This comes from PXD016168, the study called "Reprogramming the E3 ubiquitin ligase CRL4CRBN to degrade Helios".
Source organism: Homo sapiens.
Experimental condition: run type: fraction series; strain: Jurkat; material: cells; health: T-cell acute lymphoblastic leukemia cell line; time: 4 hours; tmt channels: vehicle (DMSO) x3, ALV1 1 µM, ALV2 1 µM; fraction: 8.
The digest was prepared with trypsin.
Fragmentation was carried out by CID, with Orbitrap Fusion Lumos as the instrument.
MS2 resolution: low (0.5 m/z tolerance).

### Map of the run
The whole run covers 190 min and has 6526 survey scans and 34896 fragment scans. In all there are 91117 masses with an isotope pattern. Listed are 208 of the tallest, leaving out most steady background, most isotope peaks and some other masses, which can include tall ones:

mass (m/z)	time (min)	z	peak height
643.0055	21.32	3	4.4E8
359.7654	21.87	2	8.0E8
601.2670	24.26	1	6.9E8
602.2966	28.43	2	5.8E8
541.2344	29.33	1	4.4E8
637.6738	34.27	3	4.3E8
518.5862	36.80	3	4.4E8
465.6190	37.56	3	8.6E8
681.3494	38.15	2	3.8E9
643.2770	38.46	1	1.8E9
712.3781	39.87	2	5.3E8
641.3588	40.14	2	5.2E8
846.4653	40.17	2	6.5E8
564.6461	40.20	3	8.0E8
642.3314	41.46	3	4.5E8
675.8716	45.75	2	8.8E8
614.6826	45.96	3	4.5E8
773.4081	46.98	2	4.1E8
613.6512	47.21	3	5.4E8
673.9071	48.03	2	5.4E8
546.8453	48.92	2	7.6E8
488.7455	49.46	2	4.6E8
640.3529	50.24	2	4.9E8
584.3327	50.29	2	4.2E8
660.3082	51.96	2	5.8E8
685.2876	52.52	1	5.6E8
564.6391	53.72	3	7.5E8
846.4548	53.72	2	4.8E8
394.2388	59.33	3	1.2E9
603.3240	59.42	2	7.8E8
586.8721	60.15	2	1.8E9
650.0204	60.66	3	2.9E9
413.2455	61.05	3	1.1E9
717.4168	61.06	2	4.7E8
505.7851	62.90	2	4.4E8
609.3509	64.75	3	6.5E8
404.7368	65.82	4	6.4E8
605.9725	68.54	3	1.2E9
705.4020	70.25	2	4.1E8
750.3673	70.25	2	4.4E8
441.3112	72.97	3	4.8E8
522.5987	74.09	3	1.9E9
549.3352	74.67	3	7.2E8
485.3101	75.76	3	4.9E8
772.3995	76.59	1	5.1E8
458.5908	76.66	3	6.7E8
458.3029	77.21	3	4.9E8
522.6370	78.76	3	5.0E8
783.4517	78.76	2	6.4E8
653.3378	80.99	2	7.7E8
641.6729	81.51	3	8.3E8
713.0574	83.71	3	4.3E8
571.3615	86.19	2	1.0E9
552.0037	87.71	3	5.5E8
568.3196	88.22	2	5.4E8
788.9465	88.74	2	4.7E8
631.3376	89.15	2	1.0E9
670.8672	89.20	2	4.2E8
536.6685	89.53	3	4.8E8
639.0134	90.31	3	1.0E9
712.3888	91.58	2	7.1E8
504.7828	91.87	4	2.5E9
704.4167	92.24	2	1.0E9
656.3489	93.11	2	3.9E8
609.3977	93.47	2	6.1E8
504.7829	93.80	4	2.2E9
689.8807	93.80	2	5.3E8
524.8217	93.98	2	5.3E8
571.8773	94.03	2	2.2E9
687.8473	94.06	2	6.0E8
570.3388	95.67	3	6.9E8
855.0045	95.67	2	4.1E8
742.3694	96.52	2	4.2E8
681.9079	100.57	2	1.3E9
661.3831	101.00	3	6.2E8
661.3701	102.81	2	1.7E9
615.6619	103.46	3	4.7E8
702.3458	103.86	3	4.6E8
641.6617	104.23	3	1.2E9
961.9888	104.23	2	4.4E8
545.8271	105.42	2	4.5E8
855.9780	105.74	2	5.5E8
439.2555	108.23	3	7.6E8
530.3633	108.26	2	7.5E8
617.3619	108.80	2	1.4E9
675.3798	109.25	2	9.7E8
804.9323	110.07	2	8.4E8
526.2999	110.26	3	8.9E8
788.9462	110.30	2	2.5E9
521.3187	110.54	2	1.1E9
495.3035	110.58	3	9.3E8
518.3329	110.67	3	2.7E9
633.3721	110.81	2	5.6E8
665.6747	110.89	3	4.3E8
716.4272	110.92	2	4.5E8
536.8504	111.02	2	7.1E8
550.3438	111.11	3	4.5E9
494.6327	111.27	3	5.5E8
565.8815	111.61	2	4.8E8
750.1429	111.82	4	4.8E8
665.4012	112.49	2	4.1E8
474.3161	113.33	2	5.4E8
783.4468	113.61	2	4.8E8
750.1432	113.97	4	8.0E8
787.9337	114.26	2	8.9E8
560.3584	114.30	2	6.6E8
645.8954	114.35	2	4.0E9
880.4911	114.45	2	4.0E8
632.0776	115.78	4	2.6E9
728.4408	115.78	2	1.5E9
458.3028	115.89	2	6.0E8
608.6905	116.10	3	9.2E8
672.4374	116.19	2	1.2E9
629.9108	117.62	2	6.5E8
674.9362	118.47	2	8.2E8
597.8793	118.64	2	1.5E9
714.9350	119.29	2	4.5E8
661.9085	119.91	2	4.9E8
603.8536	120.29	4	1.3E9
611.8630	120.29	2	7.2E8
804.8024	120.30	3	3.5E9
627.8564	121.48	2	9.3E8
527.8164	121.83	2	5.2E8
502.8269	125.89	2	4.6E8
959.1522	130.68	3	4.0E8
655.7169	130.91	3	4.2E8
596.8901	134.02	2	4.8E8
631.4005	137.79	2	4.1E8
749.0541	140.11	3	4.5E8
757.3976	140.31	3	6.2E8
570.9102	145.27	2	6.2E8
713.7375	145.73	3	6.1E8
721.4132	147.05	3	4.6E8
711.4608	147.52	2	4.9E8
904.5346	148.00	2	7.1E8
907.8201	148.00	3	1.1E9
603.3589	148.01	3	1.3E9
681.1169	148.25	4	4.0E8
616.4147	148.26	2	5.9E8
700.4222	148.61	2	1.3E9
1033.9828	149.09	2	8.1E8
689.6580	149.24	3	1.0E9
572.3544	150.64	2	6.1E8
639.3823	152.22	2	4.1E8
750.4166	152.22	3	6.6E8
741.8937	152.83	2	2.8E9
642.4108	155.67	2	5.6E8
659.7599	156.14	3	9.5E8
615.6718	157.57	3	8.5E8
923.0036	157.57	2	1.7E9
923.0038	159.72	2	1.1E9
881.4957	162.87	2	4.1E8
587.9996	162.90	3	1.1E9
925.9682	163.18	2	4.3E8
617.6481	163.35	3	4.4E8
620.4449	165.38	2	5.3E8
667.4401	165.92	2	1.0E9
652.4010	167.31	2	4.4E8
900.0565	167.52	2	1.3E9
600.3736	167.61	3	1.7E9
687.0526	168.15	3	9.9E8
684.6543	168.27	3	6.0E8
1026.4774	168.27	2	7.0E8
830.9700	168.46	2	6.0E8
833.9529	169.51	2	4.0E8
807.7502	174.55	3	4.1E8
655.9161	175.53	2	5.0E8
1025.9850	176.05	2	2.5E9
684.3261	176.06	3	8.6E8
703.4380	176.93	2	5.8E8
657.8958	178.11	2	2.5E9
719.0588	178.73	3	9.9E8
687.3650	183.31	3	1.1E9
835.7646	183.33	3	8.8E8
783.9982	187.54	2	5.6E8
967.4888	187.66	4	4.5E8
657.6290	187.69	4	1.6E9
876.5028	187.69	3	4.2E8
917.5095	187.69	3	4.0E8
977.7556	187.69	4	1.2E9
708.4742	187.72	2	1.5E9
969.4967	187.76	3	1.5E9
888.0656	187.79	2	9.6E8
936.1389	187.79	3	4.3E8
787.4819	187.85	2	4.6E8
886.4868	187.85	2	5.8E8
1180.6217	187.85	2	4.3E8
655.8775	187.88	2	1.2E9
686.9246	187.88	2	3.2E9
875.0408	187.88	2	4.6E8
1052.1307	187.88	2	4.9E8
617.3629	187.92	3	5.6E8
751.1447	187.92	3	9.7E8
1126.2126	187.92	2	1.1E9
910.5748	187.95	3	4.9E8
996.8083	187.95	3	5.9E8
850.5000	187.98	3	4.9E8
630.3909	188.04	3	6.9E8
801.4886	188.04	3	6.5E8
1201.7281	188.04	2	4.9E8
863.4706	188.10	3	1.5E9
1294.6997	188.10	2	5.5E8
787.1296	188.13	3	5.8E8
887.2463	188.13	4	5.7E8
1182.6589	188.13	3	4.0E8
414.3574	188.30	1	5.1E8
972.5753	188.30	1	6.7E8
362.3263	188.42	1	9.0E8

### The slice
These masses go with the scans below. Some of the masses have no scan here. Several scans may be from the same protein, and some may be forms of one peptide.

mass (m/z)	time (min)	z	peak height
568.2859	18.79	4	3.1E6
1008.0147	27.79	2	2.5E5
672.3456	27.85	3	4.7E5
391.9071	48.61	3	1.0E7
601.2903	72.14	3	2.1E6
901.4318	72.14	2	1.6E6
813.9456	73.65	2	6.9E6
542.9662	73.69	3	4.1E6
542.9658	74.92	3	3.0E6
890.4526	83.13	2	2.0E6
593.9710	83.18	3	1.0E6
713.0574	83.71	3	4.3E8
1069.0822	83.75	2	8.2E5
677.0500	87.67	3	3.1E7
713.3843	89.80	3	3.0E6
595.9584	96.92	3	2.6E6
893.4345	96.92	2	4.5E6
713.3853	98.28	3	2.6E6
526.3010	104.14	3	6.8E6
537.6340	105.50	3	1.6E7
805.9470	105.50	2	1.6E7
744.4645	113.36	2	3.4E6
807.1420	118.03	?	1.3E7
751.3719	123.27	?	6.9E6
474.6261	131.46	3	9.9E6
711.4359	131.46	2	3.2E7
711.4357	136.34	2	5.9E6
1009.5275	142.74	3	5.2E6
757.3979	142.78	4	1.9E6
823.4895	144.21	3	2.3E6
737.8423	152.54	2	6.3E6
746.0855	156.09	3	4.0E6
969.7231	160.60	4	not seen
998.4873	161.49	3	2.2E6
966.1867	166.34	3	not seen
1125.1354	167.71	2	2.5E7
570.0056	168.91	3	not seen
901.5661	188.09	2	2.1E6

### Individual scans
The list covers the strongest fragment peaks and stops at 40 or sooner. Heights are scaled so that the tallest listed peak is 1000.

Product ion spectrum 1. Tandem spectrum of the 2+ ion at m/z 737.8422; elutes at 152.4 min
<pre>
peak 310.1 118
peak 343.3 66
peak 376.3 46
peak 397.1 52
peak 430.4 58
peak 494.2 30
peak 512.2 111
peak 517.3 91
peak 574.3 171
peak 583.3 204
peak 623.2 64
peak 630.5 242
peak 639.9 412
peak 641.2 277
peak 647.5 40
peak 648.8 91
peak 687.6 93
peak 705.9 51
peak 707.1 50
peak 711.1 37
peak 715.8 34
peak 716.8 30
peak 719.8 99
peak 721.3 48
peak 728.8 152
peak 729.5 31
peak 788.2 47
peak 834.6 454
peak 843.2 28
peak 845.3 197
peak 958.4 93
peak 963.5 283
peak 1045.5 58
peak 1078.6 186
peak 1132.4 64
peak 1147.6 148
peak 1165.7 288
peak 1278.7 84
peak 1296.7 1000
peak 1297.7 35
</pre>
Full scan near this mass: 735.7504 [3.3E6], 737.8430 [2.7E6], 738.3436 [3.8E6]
Annotation:
y2 310.1
y3 397.1
y4 512.2
y5 641.2
y6 788.2
y7 845.3
y8 958.4
y9 1045.5
y10 1132.4
b1 343.3
b2 430.4
b3 517.3
b4 630.5
b5 687.6
b6 834.6
b7 963.5
b8 1078.6
b9 1165.7
b10 1296.7
y4-H2O 494.2
y5-H2O 623.2
b9-H2O 1147.6
b10-H2O 1278.7
prec-H2O++ 728.8
b10 iso1 1297.7
Ranked matches:
- (tmt)-LSSLGFEDSMC(cam) (prob. 0.99)

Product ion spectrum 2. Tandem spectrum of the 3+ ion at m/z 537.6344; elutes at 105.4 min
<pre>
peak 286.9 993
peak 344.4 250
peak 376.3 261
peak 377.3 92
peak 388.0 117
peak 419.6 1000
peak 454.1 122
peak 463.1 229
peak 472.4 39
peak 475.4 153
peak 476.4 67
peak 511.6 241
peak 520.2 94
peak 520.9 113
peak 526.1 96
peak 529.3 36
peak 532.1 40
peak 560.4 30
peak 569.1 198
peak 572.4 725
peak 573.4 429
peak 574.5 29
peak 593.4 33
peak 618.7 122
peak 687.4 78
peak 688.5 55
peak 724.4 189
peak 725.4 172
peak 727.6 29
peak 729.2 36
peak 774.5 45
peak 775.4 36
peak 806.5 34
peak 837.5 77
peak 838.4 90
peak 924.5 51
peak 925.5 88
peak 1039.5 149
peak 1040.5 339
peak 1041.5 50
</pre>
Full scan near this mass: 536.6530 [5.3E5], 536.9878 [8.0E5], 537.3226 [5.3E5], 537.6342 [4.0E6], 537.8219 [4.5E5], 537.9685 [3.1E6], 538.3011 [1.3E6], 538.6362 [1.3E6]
Annotation:
y1 376.3
y2 475.4
y3 572.4
y3++ 286.9
y4 687.4
y4++ 344.4
y5 774.5
y5++ 388.0
b3 593.4
b4 724.4
b5 837.5
b5++ 419.6
b6 924.5
b6++ 463.1
b7 1039.5
b7++ 520.2
b8++ 569.1
b9++ 618.7
b6-H2O++ 454.1
b7-H2O++ 511.6
y1 iso1 377.3
y2 iso1 476.4
Ranked matches:
- (tmt)-AYEMLSDPVK(tmt) (prob. 0.99)

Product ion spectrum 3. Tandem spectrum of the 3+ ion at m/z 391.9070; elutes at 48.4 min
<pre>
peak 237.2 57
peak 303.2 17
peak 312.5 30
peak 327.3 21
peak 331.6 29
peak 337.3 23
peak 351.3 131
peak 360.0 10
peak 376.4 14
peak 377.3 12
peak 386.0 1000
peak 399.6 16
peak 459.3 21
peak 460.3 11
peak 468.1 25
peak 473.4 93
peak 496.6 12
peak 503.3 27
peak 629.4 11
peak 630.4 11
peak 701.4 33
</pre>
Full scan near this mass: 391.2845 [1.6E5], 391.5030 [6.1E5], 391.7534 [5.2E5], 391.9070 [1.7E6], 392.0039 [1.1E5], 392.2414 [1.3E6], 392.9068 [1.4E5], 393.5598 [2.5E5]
Annotation: none made
Ranked matches: no confident match

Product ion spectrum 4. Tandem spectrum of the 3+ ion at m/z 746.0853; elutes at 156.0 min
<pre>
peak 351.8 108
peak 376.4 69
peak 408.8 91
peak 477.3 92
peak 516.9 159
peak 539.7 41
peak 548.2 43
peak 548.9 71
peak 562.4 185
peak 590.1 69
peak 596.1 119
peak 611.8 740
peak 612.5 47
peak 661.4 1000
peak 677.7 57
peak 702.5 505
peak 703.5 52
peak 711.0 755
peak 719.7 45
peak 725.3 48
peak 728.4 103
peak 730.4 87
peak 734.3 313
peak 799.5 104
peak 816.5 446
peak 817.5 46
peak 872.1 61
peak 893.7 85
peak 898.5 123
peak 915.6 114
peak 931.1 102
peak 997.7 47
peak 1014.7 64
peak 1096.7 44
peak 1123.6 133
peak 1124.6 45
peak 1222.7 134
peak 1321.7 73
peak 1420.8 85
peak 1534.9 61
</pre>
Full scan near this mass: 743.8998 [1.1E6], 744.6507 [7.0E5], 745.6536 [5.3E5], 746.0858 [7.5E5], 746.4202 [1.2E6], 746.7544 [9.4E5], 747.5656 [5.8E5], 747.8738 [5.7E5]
Annotation:
y1 376.4
y2 477.3
y4 702.5
y4++ 351.8
y5 816.5
y5++ 408.8
y6 915.6
y7 1014.7
b8 1123.6
b8++ 562.4
b9 1222.7
b9++ 611.8
b10 1321.7
b10++ 661.4
b11 1420.8
b11++ 711.0
b12 1534.9
y5-NH3 799.5
y6-NH3 898.5
y7-NH3 997.7
y8-NH3 1096.7
y4 iso1 703.5
y5 iso1 817.5
b8 iso1 1124.6
Ranked matches:
- (tmt)-FGTLTDC(cam)VVVVNPQTK(tmt) (prob. 0.90)

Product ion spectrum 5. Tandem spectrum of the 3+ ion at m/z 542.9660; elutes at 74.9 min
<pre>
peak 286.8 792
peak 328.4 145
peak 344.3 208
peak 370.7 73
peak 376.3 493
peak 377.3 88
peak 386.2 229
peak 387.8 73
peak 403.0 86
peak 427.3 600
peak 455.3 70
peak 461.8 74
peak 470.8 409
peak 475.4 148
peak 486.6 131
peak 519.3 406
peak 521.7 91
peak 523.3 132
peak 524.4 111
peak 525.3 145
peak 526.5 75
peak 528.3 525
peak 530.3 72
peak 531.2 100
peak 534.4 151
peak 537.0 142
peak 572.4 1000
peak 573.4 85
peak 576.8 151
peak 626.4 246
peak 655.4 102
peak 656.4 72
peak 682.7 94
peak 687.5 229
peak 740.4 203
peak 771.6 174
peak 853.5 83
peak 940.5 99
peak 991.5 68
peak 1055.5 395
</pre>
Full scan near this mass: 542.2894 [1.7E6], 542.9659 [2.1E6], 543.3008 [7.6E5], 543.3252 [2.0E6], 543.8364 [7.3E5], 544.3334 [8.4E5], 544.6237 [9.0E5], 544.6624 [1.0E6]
Against scan 2, the neutral mass is about 15.99 Da heavier. Shared peaks include that scan's y1, y2, y3, y3++, y4, y4++ and y5++. Moved by the same mass, divided by the ion's charge: that scan's b4 to 740.4, b5 to 853.5, b5++ to 427.3, b6 to 940.5, b6++ to 470.8.
Annotation:
y1 376.3
y2 475.4
y3 572.4
y3++ 286.8
y4 687.5
y4++ 344.3
y5++ 387.8
b4 740.4
b4++ 370.7
b5 853.5
b5++ 427.3
b6 940.5
b6++ 470.8
b7 1055.5
b7++ 528.3
b8++ 576.8
b9++ 626.4
b6-H2O++ 461.8
b7-H2O++ 519.3
prec-H2O+++ 537.0
y1 iso1 377.3
y3 iso1 573.4
Ranked matches:
- (tmt)-AYEM(ox)LSDPVK(tmt) (prob. 0.99)

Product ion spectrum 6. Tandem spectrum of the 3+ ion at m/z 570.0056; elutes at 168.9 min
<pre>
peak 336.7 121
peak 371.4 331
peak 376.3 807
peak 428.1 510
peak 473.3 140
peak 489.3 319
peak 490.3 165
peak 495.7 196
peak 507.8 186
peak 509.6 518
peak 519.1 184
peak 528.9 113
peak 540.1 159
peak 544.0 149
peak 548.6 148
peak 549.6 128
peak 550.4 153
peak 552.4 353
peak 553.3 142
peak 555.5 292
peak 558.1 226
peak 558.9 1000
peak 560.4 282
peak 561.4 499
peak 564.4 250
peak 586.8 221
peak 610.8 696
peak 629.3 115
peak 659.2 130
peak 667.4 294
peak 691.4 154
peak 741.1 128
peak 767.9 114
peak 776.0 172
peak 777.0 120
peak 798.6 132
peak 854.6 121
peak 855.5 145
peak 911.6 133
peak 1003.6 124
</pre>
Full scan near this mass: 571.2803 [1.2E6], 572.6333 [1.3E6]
Annotation:
y1 376.3
y2 489.3
y3 560.4
y4 691.4
b4++ 371.4
b6++ 509.6
b8++ 610.8
y5++ or b5++ 428.1
y5 or b5 854.6
prec-H2O+++ 564.4
Ranked matches:
- (tmt)-LNFHLYMALK(tmt) (prob. 0.98)

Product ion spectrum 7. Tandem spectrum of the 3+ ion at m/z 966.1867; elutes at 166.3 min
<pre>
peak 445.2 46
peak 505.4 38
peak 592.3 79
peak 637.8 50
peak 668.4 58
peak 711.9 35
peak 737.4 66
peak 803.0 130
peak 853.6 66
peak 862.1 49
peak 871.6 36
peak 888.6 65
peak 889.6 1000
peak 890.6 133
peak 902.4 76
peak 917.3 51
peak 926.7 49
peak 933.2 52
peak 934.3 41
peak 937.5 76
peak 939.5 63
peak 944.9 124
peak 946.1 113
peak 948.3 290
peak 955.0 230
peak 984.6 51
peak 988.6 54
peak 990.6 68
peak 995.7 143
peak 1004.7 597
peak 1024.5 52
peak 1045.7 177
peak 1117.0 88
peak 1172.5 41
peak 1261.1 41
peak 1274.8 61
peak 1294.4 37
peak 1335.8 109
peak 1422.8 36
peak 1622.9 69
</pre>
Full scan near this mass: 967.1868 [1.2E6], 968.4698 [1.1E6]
Annotation:
y6 889.6
y7 988.6
y8 1045.7
y10 1274.8
y10++ 637.8
y15++ 888.6
b2 505.4
b3 592.3
b6 937.5
b7 1024.5
b10 1335.8
b10++ 668.4
b11 1422.8
b11++ 711.9
b13 1622.9
b15++ 926.7
b16++ 955.0
b17++ 1004.7
y6-H2O 871.6
b13-H2O++ 803.0
b14-H2O++ 853.6
b17-H2O++ 995.7
y6 iso1 890.6
Ranked matches:
- (tmt)-QFSPTM(ox)SPTLSSITQGVPLDTSK(tmt) (prob. 0.99)

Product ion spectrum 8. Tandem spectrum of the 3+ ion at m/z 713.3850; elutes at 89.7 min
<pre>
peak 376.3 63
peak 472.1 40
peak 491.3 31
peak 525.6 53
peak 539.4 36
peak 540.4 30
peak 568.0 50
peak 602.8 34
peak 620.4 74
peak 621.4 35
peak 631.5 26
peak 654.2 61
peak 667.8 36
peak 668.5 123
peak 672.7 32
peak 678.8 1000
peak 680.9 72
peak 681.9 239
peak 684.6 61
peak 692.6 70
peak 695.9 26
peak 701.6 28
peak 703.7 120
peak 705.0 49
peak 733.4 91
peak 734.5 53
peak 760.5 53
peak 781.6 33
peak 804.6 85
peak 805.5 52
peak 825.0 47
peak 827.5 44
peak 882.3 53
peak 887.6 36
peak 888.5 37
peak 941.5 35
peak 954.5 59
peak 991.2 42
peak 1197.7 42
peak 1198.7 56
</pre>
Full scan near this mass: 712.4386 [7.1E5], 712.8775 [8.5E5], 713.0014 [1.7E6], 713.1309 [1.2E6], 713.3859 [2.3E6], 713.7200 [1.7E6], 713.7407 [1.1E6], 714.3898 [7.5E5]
Annotation:
y1 376.3
y2 491.3
y3 620.4
y4 733.4
y5 804.6
y6 941.5
y8 1198.7
b5 827.5
b8 1197.7
b9++ 667.8
b10++ 703.7
y3 iso1 621.4
y4 iso1 734.5
y5 iso1 805.5
Ranked matches:
- (tmt)-ELPEQ(deam)LQEHAIEDK(tmt) (prob. 0.90)
- (tmt)-ELPEQLQ(deam)EHAIEDK(tmt) (prob. 0.05)
The site of the modification is ambiguous.

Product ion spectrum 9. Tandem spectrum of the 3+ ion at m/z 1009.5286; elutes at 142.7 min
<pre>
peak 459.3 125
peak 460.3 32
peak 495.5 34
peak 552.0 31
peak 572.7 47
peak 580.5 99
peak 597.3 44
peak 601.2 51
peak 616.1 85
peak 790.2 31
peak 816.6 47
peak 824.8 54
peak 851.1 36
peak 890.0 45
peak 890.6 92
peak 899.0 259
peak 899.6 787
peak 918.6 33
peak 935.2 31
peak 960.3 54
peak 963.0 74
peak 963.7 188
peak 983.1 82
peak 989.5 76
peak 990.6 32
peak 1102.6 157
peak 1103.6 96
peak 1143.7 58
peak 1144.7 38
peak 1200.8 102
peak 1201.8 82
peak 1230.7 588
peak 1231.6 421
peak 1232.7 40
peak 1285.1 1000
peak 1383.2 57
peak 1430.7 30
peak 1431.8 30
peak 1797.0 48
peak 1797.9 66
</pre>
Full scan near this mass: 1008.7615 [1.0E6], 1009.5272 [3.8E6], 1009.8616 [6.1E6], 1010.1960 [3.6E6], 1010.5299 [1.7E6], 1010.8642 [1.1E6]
Annotation:
y4 459.3
y5 816.6
y8 1143.7
y8++ 572.7
y9 1200.8
y9++ 601.2
y15 1797.0
y15++ 899.0
y17++ 963.0
b6 918.6
b7 989.5
b8 1102.6
b8++ 552.0
b9++ 580.5
b10 1230.7
b10++ 616.1
b21++ 1285.1
y15-H2O++ 890.0
b7 iso1 990.6
b8 iso1 1103.6
y8 iso1 1144.7
y9 iso1 1201.8
b10 iso1 1231.6
y15 iso1 1797.9
Ranked matches:
- (tmt)-EEETEAAIGAPPTATEGPETK(tmt)PVLM (prob. 0.90)

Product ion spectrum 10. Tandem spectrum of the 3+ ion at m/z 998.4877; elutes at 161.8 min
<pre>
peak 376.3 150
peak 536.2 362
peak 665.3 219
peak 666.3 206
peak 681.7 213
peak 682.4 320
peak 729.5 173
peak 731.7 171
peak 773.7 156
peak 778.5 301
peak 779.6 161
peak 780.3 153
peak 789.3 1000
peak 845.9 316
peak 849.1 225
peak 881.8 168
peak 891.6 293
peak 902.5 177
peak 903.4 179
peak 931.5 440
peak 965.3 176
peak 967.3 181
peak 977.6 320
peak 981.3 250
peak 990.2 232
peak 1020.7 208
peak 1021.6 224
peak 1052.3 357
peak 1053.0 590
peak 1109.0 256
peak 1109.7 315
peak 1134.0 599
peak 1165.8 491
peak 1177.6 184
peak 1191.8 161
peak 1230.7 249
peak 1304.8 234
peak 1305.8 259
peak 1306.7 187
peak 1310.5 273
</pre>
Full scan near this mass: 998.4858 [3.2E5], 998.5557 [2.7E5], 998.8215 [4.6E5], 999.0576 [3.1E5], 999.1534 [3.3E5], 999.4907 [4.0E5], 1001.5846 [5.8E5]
Annotation:
y1 376.3
y2 536.2
y3 665.3
y4 778.5
y5 891.6
y6 1020.7
y7 1134.0
y9 1304.8
b11++ 731.7
b12++ 789.3
b14++ 902.5
b17++ 1052.3
b18++ 1109.0
b5-H2O 729.5
y4 iso1 779.6
Ranked matches:
- (tmt)-DSGEEAHDYEVDINGLEILEC(cam)K(tmt) (prob. 0.99)

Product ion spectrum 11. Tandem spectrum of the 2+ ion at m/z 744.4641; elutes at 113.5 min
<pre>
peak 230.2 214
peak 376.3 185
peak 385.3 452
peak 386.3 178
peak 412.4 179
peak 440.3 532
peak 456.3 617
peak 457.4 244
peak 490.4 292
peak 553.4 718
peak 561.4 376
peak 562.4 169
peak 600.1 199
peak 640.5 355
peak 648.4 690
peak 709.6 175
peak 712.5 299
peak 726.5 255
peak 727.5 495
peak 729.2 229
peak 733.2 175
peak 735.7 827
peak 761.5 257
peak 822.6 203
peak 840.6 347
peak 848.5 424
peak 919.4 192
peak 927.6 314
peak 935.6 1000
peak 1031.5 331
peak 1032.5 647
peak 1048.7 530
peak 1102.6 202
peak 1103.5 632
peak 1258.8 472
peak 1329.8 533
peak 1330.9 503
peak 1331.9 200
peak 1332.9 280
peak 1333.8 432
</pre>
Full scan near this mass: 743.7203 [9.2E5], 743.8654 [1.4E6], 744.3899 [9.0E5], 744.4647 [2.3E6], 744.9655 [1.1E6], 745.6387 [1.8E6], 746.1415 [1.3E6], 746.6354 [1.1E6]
Annotation:
y1 376.3
y2 490.4
y3 561.4
y4 648.4
y5 761.5
y6 848.5
y7 935.6
y8 1048.7
b2 440.3
b3 553.4
b4 640.5
b5 727.5
b6 840.6
b7 927.6
b5-H2O 709.6
b6-H2O 822.6
a2 412.4
prec-H2O++ 735.7
y3 iso1 562.4
Ranked matches:
- (tmt)-PLLSSLSANK(tmt) (prob. 0.99)

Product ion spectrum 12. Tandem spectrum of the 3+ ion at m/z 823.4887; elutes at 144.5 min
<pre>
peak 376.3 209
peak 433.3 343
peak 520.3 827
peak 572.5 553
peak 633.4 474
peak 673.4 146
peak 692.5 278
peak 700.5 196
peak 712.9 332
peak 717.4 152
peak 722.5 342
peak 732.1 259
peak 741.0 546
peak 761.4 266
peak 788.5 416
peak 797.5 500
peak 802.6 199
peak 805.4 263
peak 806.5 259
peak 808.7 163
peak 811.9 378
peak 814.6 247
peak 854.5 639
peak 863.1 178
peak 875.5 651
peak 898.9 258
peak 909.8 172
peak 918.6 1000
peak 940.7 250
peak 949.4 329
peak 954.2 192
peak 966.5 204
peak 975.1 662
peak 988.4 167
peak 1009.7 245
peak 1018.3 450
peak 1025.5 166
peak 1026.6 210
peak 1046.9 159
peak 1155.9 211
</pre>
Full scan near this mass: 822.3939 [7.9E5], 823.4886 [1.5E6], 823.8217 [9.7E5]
Annotation:
y1 376.3
y2 433.3
y3 520.3
y4 633.4
y5 761.4
y6 875.5
b2 700.5
b10++ 741.0
b12++ 854.5
b13++ 918.6
b14++ 975.1
b16++ 1046.9
b10-H2O++ 732.1
b11-H2O++ 788.5
b15-H2O++ 1009.7
b11++ or b3 797.5
b14-NH3++ or b14-H2O++ 966.5
Ranked matches:
- (tmt)-LK(tmt)PFFGGSTSINQISGK(tmt) (prob. 0.99)

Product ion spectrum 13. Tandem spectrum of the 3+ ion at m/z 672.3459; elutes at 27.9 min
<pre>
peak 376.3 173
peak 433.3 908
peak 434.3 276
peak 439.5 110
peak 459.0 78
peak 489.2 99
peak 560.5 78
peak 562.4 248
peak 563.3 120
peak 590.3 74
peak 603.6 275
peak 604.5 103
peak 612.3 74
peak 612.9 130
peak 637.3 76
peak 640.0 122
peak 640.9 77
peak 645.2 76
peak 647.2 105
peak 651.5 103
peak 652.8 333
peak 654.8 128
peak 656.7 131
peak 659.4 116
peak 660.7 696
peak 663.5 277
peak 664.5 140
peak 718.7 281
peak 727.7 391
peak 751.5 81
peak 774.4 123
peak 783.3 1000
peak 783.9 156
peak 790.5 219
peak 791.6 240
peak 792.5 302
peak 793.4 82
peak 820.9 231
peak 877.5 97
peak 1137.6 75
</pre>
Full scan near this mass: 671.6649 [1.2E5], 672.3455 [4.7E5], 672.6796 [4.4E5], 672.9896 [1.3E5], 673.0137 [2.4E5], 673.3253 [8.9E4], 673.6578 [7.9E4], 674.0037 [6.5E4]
Annotation:
y1 376.3
y2 433.3
y3 562.4
y4 663.5
y5 792.5
b3 489.2
b4 590.3
b6 790.5
b7 877.5
b11++ 612.3
b13++ 727.7
y5-H2O 774.4
b5-H2O 659.4
b8-H2O++ 459.0
y2 iso1 434.3
y3 iso1 563.3
y4 iso1 664.5
y5 iso1 793.4
Ranked matches:
- (tmt)-ASTTSLSGSDSETEGK(tmt) (prob. 0.99)

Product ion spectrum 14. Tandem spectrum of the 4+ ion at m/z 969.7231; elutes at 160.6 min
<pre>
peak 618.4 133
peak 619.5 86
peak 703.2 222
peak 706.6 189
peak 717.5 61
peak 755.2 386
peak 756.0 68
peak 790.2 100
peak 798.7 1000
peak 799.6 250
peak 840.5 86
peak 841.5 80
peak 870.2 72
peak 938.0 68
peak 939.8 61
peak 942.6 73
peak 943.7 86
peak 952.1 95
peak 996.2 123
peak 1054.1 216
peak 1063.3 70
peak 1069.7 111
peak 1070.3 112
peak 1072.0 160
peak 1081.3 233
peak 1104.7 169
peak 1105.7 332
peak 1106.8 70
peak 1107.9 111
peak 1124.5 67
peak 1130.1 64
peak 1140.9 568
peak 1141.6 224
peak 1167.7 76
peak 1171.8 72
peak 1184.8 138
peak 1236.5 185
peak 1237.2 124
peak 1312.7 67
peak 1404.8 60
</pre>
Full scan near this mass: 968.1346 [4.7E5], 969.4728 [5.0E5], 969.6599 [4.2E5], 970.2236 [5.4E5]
Annotation:
y3 618.4
y4 717.5
y11++ 706.6
y12++ 755.2
y13++ 798.7
y19++ 1072.0
y21++ 1171.8
y22++ 1236.5
b5 840.5
b10 1404.8
b10++ 703.2
b16++ 996.2
b17++ 1069.7
b19++ 1140.9
y8 or b7 1104.7
Ranked matches:
- (tmt)-C(cam)FGFVTYSNVEEADAAM(ox)AASPHAVDGNTVELK(tmt) at M+1 (prob. 0.65)
- (tmt)-C(cam)FGFVTYSNVEEADAAM(ox)AASPHAVDGN(deam)TVELK(tmt) (prob. 0.15)

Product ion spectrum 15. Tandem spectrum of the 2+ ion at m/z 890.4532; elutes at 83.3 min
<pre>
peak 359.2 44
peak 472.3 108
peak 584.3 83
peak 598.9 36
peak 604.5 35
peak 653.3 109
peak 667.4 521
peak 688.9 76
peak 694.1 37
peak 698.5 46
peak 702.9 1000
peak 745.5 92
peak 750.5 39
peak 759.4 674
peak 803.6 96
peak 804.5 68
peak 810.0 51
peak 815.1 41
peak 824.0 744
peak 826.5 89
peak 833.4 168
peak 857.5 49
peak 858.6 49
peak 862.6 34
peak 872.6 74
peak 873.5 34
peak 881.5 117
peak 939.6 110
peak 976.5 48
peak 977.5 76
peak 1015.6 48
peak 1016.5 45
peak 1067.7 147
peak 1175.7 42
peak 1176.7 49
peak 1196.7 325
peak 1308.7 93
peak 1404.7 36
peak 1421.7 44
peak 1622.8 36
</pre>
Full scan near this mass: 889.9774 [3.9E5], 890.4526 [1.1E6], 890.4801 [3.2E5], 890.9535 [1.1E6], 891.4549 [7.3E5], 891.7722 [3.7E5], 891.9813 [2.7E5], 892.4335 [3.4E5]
Annotation:
y5 584.3
y11 1308.7
y12 1421.7
b1 359.2
b2 472.3
b4 698.5
b5 826.5
b6 939.6
b7 1067.7
b8 1196.7
b9++ 667.4
b10++ 702.9
b11++ 759.4
b12++ 824.0
prec-H2O++ 881.5
Ranked matches:
- (tmt)-ELPEQLQEHAIED (prob. 0.99)

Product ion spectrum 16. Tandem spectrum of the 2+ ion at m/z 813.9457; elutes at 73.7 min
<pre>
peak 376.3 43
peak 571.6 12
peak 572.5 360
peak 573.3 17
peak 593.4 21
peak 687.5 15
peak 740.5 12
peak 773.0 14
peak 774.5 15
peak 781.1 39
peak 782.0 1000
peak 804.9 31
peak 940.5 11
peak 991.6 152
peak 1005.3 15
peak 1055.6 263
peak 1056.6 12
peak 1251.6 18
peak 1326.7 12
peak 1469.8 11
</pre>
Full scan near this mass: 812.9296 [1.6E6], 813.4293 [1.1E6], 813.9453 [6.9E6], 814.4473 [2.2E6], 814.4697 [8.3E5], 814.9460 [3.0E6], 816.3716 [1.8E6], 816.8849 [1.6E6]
The same neutral mass as scan 5, in a different charge state. Shared peaks include that scan's b4, b6, b7, y1, y3 and y4.
Annotation:
y1 376.3
y3 572.5
y4 687.5
b3 593.4
b4 740.5
b6 940.5
b7 1055.6
b9 1251.6
prec-H2O++ 804.9
y3 iso1 573.3
b7 iso1 1056.6
Ranked matches:
- (tmt)-AYEM(ox)LSDPVK(tmt) (prob. 0.99)

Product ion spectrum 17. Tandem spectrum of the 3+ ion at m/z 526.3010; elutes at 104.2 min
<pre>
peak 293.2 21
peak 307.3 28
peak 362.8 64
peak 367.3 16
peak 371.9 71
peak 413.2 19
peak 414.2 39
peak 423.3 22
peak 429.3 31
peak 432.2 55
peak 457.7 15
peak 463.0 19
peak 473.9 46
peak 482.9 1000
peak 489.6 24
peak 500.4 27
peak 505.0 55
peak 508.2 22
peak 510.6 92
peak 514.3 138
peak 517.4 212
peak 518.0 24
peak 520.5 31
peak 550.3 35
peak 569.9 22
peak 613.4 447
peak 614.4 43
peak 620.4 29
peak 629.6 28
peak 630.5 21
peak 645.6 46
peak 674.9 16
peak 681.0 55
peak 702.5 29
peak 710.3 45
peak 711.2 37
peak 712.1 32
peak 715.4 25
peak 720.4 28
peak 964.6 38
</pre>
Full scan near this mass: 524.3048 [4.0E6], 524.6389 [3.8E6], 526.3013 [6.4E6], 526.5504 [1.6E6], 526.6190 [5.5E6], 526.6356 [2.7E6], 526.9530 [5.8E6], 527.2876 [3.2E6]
Annotation:
y4 550.3
y6 720.4
y8 964.6
y8++ 482.9
b1 367.3
b3 613.4
b3++ 307.3
b5++ 429.3
b2 or b7++ 514.3
b3 iso1 614.4
Ranked matches:
- (tmt)-HFVPM(ox)GLYIVR (prob. 0.99)

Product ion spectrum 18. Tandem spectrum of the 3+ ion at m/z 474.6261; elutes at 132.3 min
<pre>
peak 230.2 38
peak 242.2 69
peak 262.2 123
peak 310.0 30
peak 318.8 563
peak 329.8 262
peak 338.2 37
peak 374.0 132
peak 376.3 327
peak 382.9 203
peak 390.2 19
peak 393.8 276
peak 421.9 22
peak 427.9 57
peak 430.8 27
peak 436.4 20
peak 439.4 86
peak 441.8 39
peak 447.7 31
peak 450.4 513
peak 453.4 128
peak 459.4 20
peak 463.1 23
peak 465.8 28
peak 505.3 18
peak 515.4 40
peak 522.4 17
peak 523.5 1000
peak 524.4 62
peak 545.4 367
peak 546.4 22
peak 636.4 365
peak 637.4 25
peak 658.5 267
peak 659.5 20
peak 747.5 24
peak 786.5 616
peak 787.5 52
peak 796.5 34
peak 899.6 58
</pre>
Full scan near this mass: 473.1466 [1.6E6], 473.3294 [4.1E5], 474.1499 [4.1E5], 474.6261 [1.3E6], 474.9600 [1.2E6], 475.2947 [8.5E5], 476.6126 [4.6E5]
Annotation:
y1 376.3
y2 523.5
y2++ 262.2
y3 636.4
y3++ 318.8
y4++ 382.9
y5++ 439.4
b3 545.4
b4 658.5
b4++ 329.8
b5 786.5
b5++ 393.8
b6 899.6
b6++ 450.4
y2-H2O 505.3
y4-NH3 747.5
y4-H2O++ 374.0
y2 iso1 524.4
b3 iso1 546.4
y3 iso1 637.4
b4 iso1 659.5
b5 iso1 787.5
Ranked matches:
- (tmt)-MAILQIM(ox)K(tmt) (prob. 0.99)

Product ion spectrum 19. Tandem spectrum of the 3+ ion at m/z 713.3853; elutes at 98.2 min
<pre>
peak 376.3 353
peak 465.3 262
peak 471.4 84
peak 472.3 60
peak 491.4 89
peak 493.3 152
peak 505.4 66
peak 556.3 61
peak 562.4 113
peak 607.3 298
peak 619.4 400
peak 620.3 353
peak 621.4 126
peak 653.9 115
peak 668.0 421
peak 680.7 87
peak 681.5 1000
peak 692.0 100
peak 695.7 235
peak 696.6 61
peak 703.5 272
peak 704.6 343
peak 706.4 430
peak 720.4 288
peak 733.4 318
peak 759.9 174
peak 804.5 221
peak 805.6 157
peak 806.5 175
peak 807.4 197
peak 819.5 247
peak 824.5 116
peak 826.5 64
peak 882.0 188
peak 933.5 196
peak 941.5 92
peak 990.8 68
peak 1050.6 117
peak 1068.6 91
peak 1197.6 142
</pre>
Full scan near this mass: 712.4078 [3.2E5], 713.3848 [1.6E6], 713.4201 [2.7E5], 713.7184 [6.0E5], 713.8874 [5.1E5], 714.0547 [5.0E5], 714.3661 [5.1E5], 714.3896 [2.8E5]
The same precursor as scan 8, but 9 min later. A modification may sit on another residue here, which would move the fragments between the two sites. Recurring here: scan 8's b9++, b10++, y1, y2, y3, y4, y5 and y6.
Annotation:
y1 376.3
y2 491.4
y3 620.3
y4 733.4
y5 804.5
y6 941.5
y6++ 471.4
y12+++ 556.3
b2 472.3
b5 826.5
b7 1068.6
b8 1197.6
b9++ 668.0
b10++ 703.5
b11++ 759.9
b12++ 824.5
b7-H2O 1050.6
y3 iso1 621.4
Ranked matches:
- (tmt)-ELPEQLQ(deam)EHAIEDK(tmt) (prob. 0.90)
- (tmt)-ELPEQ(deam)LQEHAIEDK(tmt) (prob. 0.05)
The site of the modification is ambiguous.

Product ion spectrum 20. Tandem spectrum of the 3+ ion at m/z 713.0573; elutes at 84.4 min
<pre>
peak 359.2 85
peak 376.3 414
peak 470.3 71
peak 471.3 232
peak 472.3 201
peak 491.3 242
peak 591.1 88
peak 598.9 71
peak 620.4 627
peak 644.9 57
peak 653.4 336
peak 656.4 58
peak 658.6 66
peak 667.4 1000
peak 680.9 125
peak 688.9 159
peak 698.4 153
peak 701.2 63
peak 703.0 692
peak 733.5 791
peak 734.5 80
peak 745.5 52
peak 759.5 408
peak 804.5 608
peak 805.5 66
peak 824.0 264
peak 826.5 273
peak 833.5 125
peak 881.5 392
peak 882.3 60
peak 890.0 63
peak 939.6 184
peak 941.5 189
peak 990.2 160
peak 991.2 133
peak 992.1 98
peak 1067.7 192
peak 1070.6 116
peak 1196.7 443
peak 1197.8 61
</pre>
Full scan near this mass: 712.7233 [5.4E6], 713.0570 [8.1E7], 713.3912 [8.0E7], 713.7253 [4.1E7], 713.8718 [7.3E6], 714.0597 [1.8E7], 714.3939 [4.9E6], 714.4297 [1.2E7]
Compared with scan 8, this peptide measures about 0.98 Da lighter. Shared peaks include that scan's b9++, y1, y2, y3, y4, y5 and y6.
Annotation:
y1 376.3
y2 491.3
y3 620.4
y4 733.5
y5 804.5
y6 941.5
y6++ 471.3
y7 1070.6
y9++ 656.4
y12++ 833.5
y13++ 890.0
b1 359.2
b4 698.4
b5 826.5
b6 939.6
b6++ 470.3
b7 1067.7
b8 1196.7
b8++ 598.9
b9++ 667.4
b10++ 703.0
b11++ 759.5
b12++ 824.0
b13++ 881.5
b9-H2O++ 658.6
y4 iso1 734.5
y5 iso1 805.5
b8 iso1 1197.8
Ranked matches:
- (tmt)-ELPEQLQEHAIEDK(tmt) (prob. 0.99)

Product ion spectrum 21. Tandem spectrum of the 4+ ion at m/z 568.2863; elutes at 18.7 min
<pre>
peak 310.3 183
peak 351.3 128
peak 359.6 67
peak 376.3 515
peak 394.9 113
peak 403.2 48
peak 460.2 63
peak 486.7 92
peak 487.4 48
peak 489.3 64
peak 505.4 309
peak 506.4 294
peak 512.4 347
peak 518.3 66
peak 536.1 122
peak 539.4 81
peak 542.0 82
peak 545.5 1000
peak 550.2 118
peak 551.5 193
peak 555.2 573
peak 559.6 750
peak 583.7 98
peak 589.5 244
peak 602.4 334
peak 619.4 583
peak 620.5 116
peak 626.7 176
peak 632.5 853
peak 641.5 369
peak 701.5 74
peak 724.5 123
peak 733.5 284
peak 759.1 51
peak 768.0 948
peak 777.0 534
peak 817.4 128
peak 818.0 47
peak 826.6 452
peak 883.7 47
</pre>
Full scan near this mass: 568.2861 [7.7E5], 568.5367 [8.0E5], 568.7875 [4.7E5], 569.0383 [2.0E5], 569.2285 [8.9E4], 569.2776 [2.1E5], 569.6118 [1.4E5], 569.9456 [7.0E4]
Annotation:
y1 376.3
y2 505.4
y3 619.4
y3++ 310.3
b9++ 641.5
b11++ 733.5
b11+++ 489.3
b12++ 777.0
b13++ 826.6
b13+++ 551.5
b14++ 883.7
b14+++ 589.5
y2-H2O 487.4
y4-NH3 701.5
b11-H2O++ 724.5
b12-H2O++ 768.0
b13-H2O++ 817.4
b15+++ or b9-H2O++ 632.5
y3 iso1 620.5
Ranked matches:
- (tmt)-EHHNGNFTDPSSVNEK(tmt) (prob. 0.99)

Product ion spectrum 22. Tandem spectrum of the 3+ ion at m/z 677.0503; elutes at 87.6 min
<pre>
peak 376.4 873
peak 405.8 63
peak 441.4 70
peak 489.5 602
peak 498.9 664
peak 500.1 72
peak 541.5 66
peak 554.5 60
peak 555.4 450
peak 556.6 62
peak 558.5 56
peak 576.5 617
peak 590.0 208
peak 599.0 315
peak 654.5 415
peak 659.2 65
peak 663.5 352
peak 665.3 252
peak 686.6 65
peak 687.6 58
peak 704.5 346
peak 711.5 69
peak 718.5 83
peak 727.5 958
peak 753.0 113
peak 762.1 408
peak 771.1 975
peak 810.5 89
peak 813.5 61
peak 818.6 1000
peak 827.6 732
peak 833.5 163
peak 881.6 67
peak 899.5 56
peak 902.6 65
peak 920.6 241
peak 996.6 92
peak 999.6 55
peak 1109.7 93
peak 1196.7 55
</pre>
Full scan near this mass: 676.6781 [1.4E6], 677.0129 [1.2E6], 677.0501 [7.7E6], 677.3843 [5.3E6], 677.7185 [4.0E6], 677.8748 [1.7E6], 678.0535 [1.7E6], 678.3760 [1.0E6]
Annotation:
y1 376.4
y2 489.5
y3 576.5
y4 704.5
y5 833.5
y6 920.6
b3 541.5
b5 711.5
b6 810.5
b6++ 405.8
b7 881.6
b7++ 441.4
b8 996.6
b8++ 498.9
b9 1109.7
b9++ 555.4
b10 1196.7
b10++ 599.0
b11++ 663.5
b12++ 727.5
b13++ 771.1
b14++ 827.6
y3-H2O 558.5
y4-H2O 686.6
y6-H2O 902.6
b10-H2O++ 590.0
b11-H2O++ 654.5
b12-H2O++ 718.5
b13-H2O++ 762.1
b14-H2O++ 818.6
Ranked matches:
- (tmt)-HSSGIVADLSEQSLK(tmt) (prob. 0.99)

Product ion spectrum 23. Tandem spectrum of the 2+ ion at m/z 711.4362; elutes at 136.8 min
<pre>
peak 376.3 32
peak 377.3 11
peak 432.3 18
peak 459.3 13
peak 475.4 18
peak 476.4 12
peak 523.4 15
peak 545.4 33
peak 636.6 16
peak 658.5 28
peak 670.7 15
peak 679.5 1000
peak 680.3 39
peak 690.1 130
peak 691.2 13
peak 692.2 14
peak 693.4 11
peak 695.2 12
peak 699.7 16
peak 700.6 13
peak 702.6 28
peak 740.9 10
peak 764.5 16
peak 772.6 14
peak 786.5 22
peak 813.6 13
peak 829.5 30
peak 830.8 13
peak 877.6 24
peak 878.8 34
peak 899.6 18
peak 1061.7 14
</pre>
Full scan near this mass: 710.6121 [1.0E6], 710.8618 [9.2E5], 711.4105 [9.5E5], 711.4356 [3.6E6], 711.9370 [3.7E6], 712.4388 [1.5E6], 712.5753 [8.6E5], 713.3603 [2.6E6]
The same neutral mass as scan 18, in a different charge state, but 5 min later. Recurring here: scan 18's b3, b4, b5, b6, y1 and y2.
Annotation:
y1 376.3
y2 523.4
y5 877.6
b3 545.4
b4 658.5
b5 786.5
b6 899.6
prec-H2O++ 702.6
y1 iso1 377.3
Ranked matches:
- (tmt)-MAILQIM(ox)K(tmt) (prob. 0.90)

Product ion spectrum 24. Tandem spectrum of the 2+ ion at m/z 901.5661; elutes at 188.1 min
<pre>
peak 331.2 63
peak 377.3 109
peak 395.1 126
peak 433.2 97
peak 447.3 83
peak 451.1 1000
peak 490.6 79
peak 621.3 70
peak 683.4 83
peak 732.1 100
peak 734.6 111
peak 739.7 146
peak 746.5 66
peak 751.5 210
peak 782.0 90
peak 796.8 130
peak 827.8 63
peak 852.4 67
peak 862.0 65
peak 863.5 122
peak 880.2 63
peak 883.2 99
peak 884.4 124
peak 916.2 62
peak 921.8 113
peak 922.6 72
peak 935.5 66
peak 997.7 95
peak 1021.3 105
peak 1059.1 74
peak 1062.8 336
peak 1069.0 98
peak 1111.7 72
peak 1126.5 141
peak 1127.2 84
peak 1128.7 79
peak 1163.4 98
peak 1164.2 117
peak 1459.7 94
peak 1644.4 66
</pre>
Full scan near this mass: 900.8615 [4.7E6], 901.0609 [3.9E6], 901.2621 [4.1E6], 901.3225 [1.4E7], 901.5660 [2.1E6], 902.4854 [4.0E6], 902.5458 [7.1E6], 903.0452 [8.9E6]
Annotation:
y3 621.3
y4 734.6
y11 1459.7
b6 884.4
b7 997.7
b8 1069.0
Ranked matches:
- (tmt)-LVLSELLAIMNK(tmt) (prob. 0.99)

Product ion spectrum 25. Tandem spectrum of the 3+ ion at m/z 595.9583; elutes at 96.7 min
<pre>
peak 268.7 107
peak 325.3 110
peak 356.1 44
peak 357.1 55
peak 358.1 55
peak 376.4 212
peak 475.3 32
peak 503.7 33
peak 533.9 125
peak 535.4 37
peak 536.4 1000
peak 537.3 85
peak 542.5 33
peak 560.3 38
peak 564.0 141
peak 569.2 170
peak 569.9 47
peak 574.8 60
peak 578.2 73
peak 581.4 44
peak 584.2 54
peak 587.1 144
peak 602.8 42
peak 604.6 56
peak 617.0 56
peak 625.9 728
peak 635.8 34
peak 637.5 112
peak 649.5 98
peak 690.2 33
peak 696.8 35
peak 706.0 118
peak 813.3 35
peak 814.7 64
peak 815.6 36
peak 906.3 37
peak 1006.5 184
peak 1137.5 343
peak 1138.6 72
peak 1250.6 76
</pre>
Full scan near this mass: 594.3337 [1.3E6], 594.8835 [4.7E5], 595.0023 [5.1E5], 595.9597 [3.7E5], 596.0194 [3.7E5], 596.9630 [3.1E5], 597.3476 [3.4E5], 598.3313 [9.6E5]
Annotation:
y1 376.4
y2 536.4
y2++ 268.7
y3 649.5
y3++ 325.3
b6 1006.5
b6++ 503.7
b7 1137.5
b7++ 569.2
b8 1250.6
b8++ 625.9
b9++ 706.0
b7-H2O++ 560.3
b8-H2O++ 617.0
y2 iso1 537.3
b7 iso1 1138.6
Ranked matches:
- (tmt)-YYYDGDMIC(cam)K(tmt) (prob. 0.99)

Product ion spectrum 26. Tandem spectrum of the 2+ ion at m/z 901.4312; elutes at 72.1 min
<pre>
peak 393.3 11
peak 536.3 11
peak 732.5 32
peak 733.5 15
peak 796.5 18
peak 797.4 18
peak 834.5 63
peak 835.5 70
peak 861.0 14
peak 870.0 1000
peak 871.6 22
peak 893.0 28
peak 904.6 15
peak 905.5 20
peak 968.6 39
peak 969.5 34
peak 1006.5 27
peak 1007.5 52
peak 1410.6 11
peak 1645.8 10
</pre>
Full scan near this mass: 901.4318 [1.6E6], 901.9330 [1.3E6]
Annotation:
y2 536.3
y4 796.5
y6 968.6
b1 393.3
b4 834.5
b6 1006.5
Ranked matches:
- (tmt)-YYYDGDM(ox)IC(cam)K(tmt) (prob. 0.90)

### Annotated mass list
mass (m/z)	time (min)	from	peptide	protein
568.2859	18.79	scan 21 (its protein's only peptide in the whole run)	(tmt)-EHHNGNFTDPSSVNEK(tmt)	VMP1 (rests on one peptide)
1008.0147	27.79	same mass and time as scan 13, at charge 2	(tmt)-ASTTSLSGSDSETEGK(tmt)	CMTR1
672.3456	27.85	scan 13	(tmt)-ASTTSLSGSDSETEGK(tmt)	CMTR1
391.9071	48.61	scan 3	not assigned	-
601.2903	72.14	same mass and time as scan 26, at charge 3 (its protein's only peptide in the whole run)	(tmt)-YYYDGDM(ox)IC(cam)K(tmt)	GABPA (rests on one peptide)
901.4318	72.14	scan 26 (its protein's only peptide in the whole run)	(tmt)-YYYDGDM(ox)IC(cam)K(tmt)	GABPA (rests on one peptide)
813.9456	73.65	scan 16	(tmt)-AYEM(ox)LSDPVK(tmt)	DNAJC2
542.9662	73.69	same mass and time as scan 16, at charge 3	(tmt)-AYEM(ox)LSDPVK(tmt)	DNAJC2
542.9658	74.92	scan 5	(tmt)-AYEM(ox)LSDPVK(tmt)	DNAJC2
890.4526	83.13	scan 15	(tmt)-ELPEQLQEHAIED	SAFB
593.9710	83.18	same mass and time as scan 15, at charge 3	(tmt)-ELPEQLQEHAIED	SAFB
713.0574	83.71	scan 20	(tmt)-ELPEQLQEHAIEDK(tmt)	SAFB
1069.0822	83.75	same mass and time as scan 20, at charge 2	(tmt)-ELPEQLQEHAIEDK(tmt)	SAFB
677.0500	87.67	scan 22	(tmt)-HSSGIVADLSEQSLK(tmt)	PPP1R7
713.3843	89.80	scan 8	(tmt)-ELPEQ(deam)LQEHAIEDK(tmt) (site uncertain)	SAFB
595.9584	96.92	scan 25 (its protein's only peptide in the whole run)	(tmt)-YYYDGDMIC(cam)K(tmt)	GABPA (rests on one peptide)
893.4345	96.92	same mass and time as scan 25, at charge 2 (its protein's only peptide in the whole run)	(tmt)-YYYDGDMIC(cam)K(tmt)	GABPA (rests on one peptide)
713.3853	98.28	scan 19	(tmt)-ELPEQLQ(deam)EHAIEDK(tmt) (site uncertain)	SAFB
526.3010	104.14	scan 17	(tmt)-HFVPM(ox)GLYIVR	CMTR1
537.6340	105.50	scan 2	(tmt)-AYEMLSDPVK(tmt)	DNAJC2
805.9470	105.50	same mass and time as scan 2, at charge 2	(tmt)-AYEMLSDPVK(tmt)	DNAJC2
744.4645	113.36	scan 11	(tmt)-PLLSSLSANK(tmt)	EIF4ENIF1
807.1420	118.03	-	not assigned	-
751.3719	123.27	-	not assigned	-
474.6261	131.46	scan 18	(tmt)-MAILQIM(ox)K(tmt)	TRIM28
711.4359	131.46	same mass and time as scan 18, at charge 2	(tmt)-MAILQIM(ox)K(tmt)	TRIM28
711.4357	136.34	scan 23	(tmt)-MAILQIM(ox)K(tmt)	TRIM28
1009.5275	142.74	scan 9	(tmt)-EEETEAAIGAPPTATEGPETK(tmt)PVLM	TRIM28
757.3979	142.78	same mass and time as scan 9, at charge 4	(tmt)-EEETEAAIGAPPTATEGPETK(tmt)PVLM	TRIM28
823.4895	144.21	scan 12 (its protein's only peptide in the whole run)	(tmt)-LK(tmt)PFFGGSTSINQISGK(tmt)	OSBPL5 (rests on one peptide)
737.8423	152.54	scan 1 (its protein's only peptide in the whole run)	(tmt)-LSSLGFEDSMC(cam)	EP400P1 (rests on one peptide)
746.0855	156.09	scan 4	(tmt)-FGTLTDC(cam)VVVVNPQTK(tmt)	HNRNPA0
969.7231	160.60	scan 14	(tmt)-C(cam)FGFVTYSNVEEADAAM(ox)AASPHAVDGNTVELK(tmt) at M+1 (uncertain)	HNRNPA0, if the peptide is right
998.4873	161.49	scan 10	(tmt)-DSGEEAHDYEVDINGLEILEC(cam)K(tmt)	BICD1
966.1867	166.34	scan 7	(tmt)-QFSPTM(ox)SPTLSSITQGVPLDTSK(tmt)	CRTC2
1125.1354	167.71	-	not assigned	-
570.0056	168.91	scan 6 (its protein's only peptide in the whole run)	(tmt)-LNFHLYMALK(tmt)	BYSL (rests on one peptide)
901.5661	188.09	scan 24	(tmt)-LVLSELLAIMNK(tmt)	INTS2

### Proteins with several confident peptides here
- Scans 8, 15, 19 and 20: 2 peptides of Scaffold attachment factor B1 (SAFB, Q15424). These scans cover residues 173-186 of its 915 residues.
- Scans 9, 18 and 23: 2 peptides of Transcription intermediary factor 1-beta (TRIM28, Q13263). These scans cover residues 297-304 and 555-579 of its 835 residues.
- Scans 13 and 17: 2 peptides of Cap-specific mRNA (nucleoside-2'-O-)-methyltransferase 1 (CMTR1, Q8N1G2). These scans cover residues 45-60 and 742-752 of its 835 residues.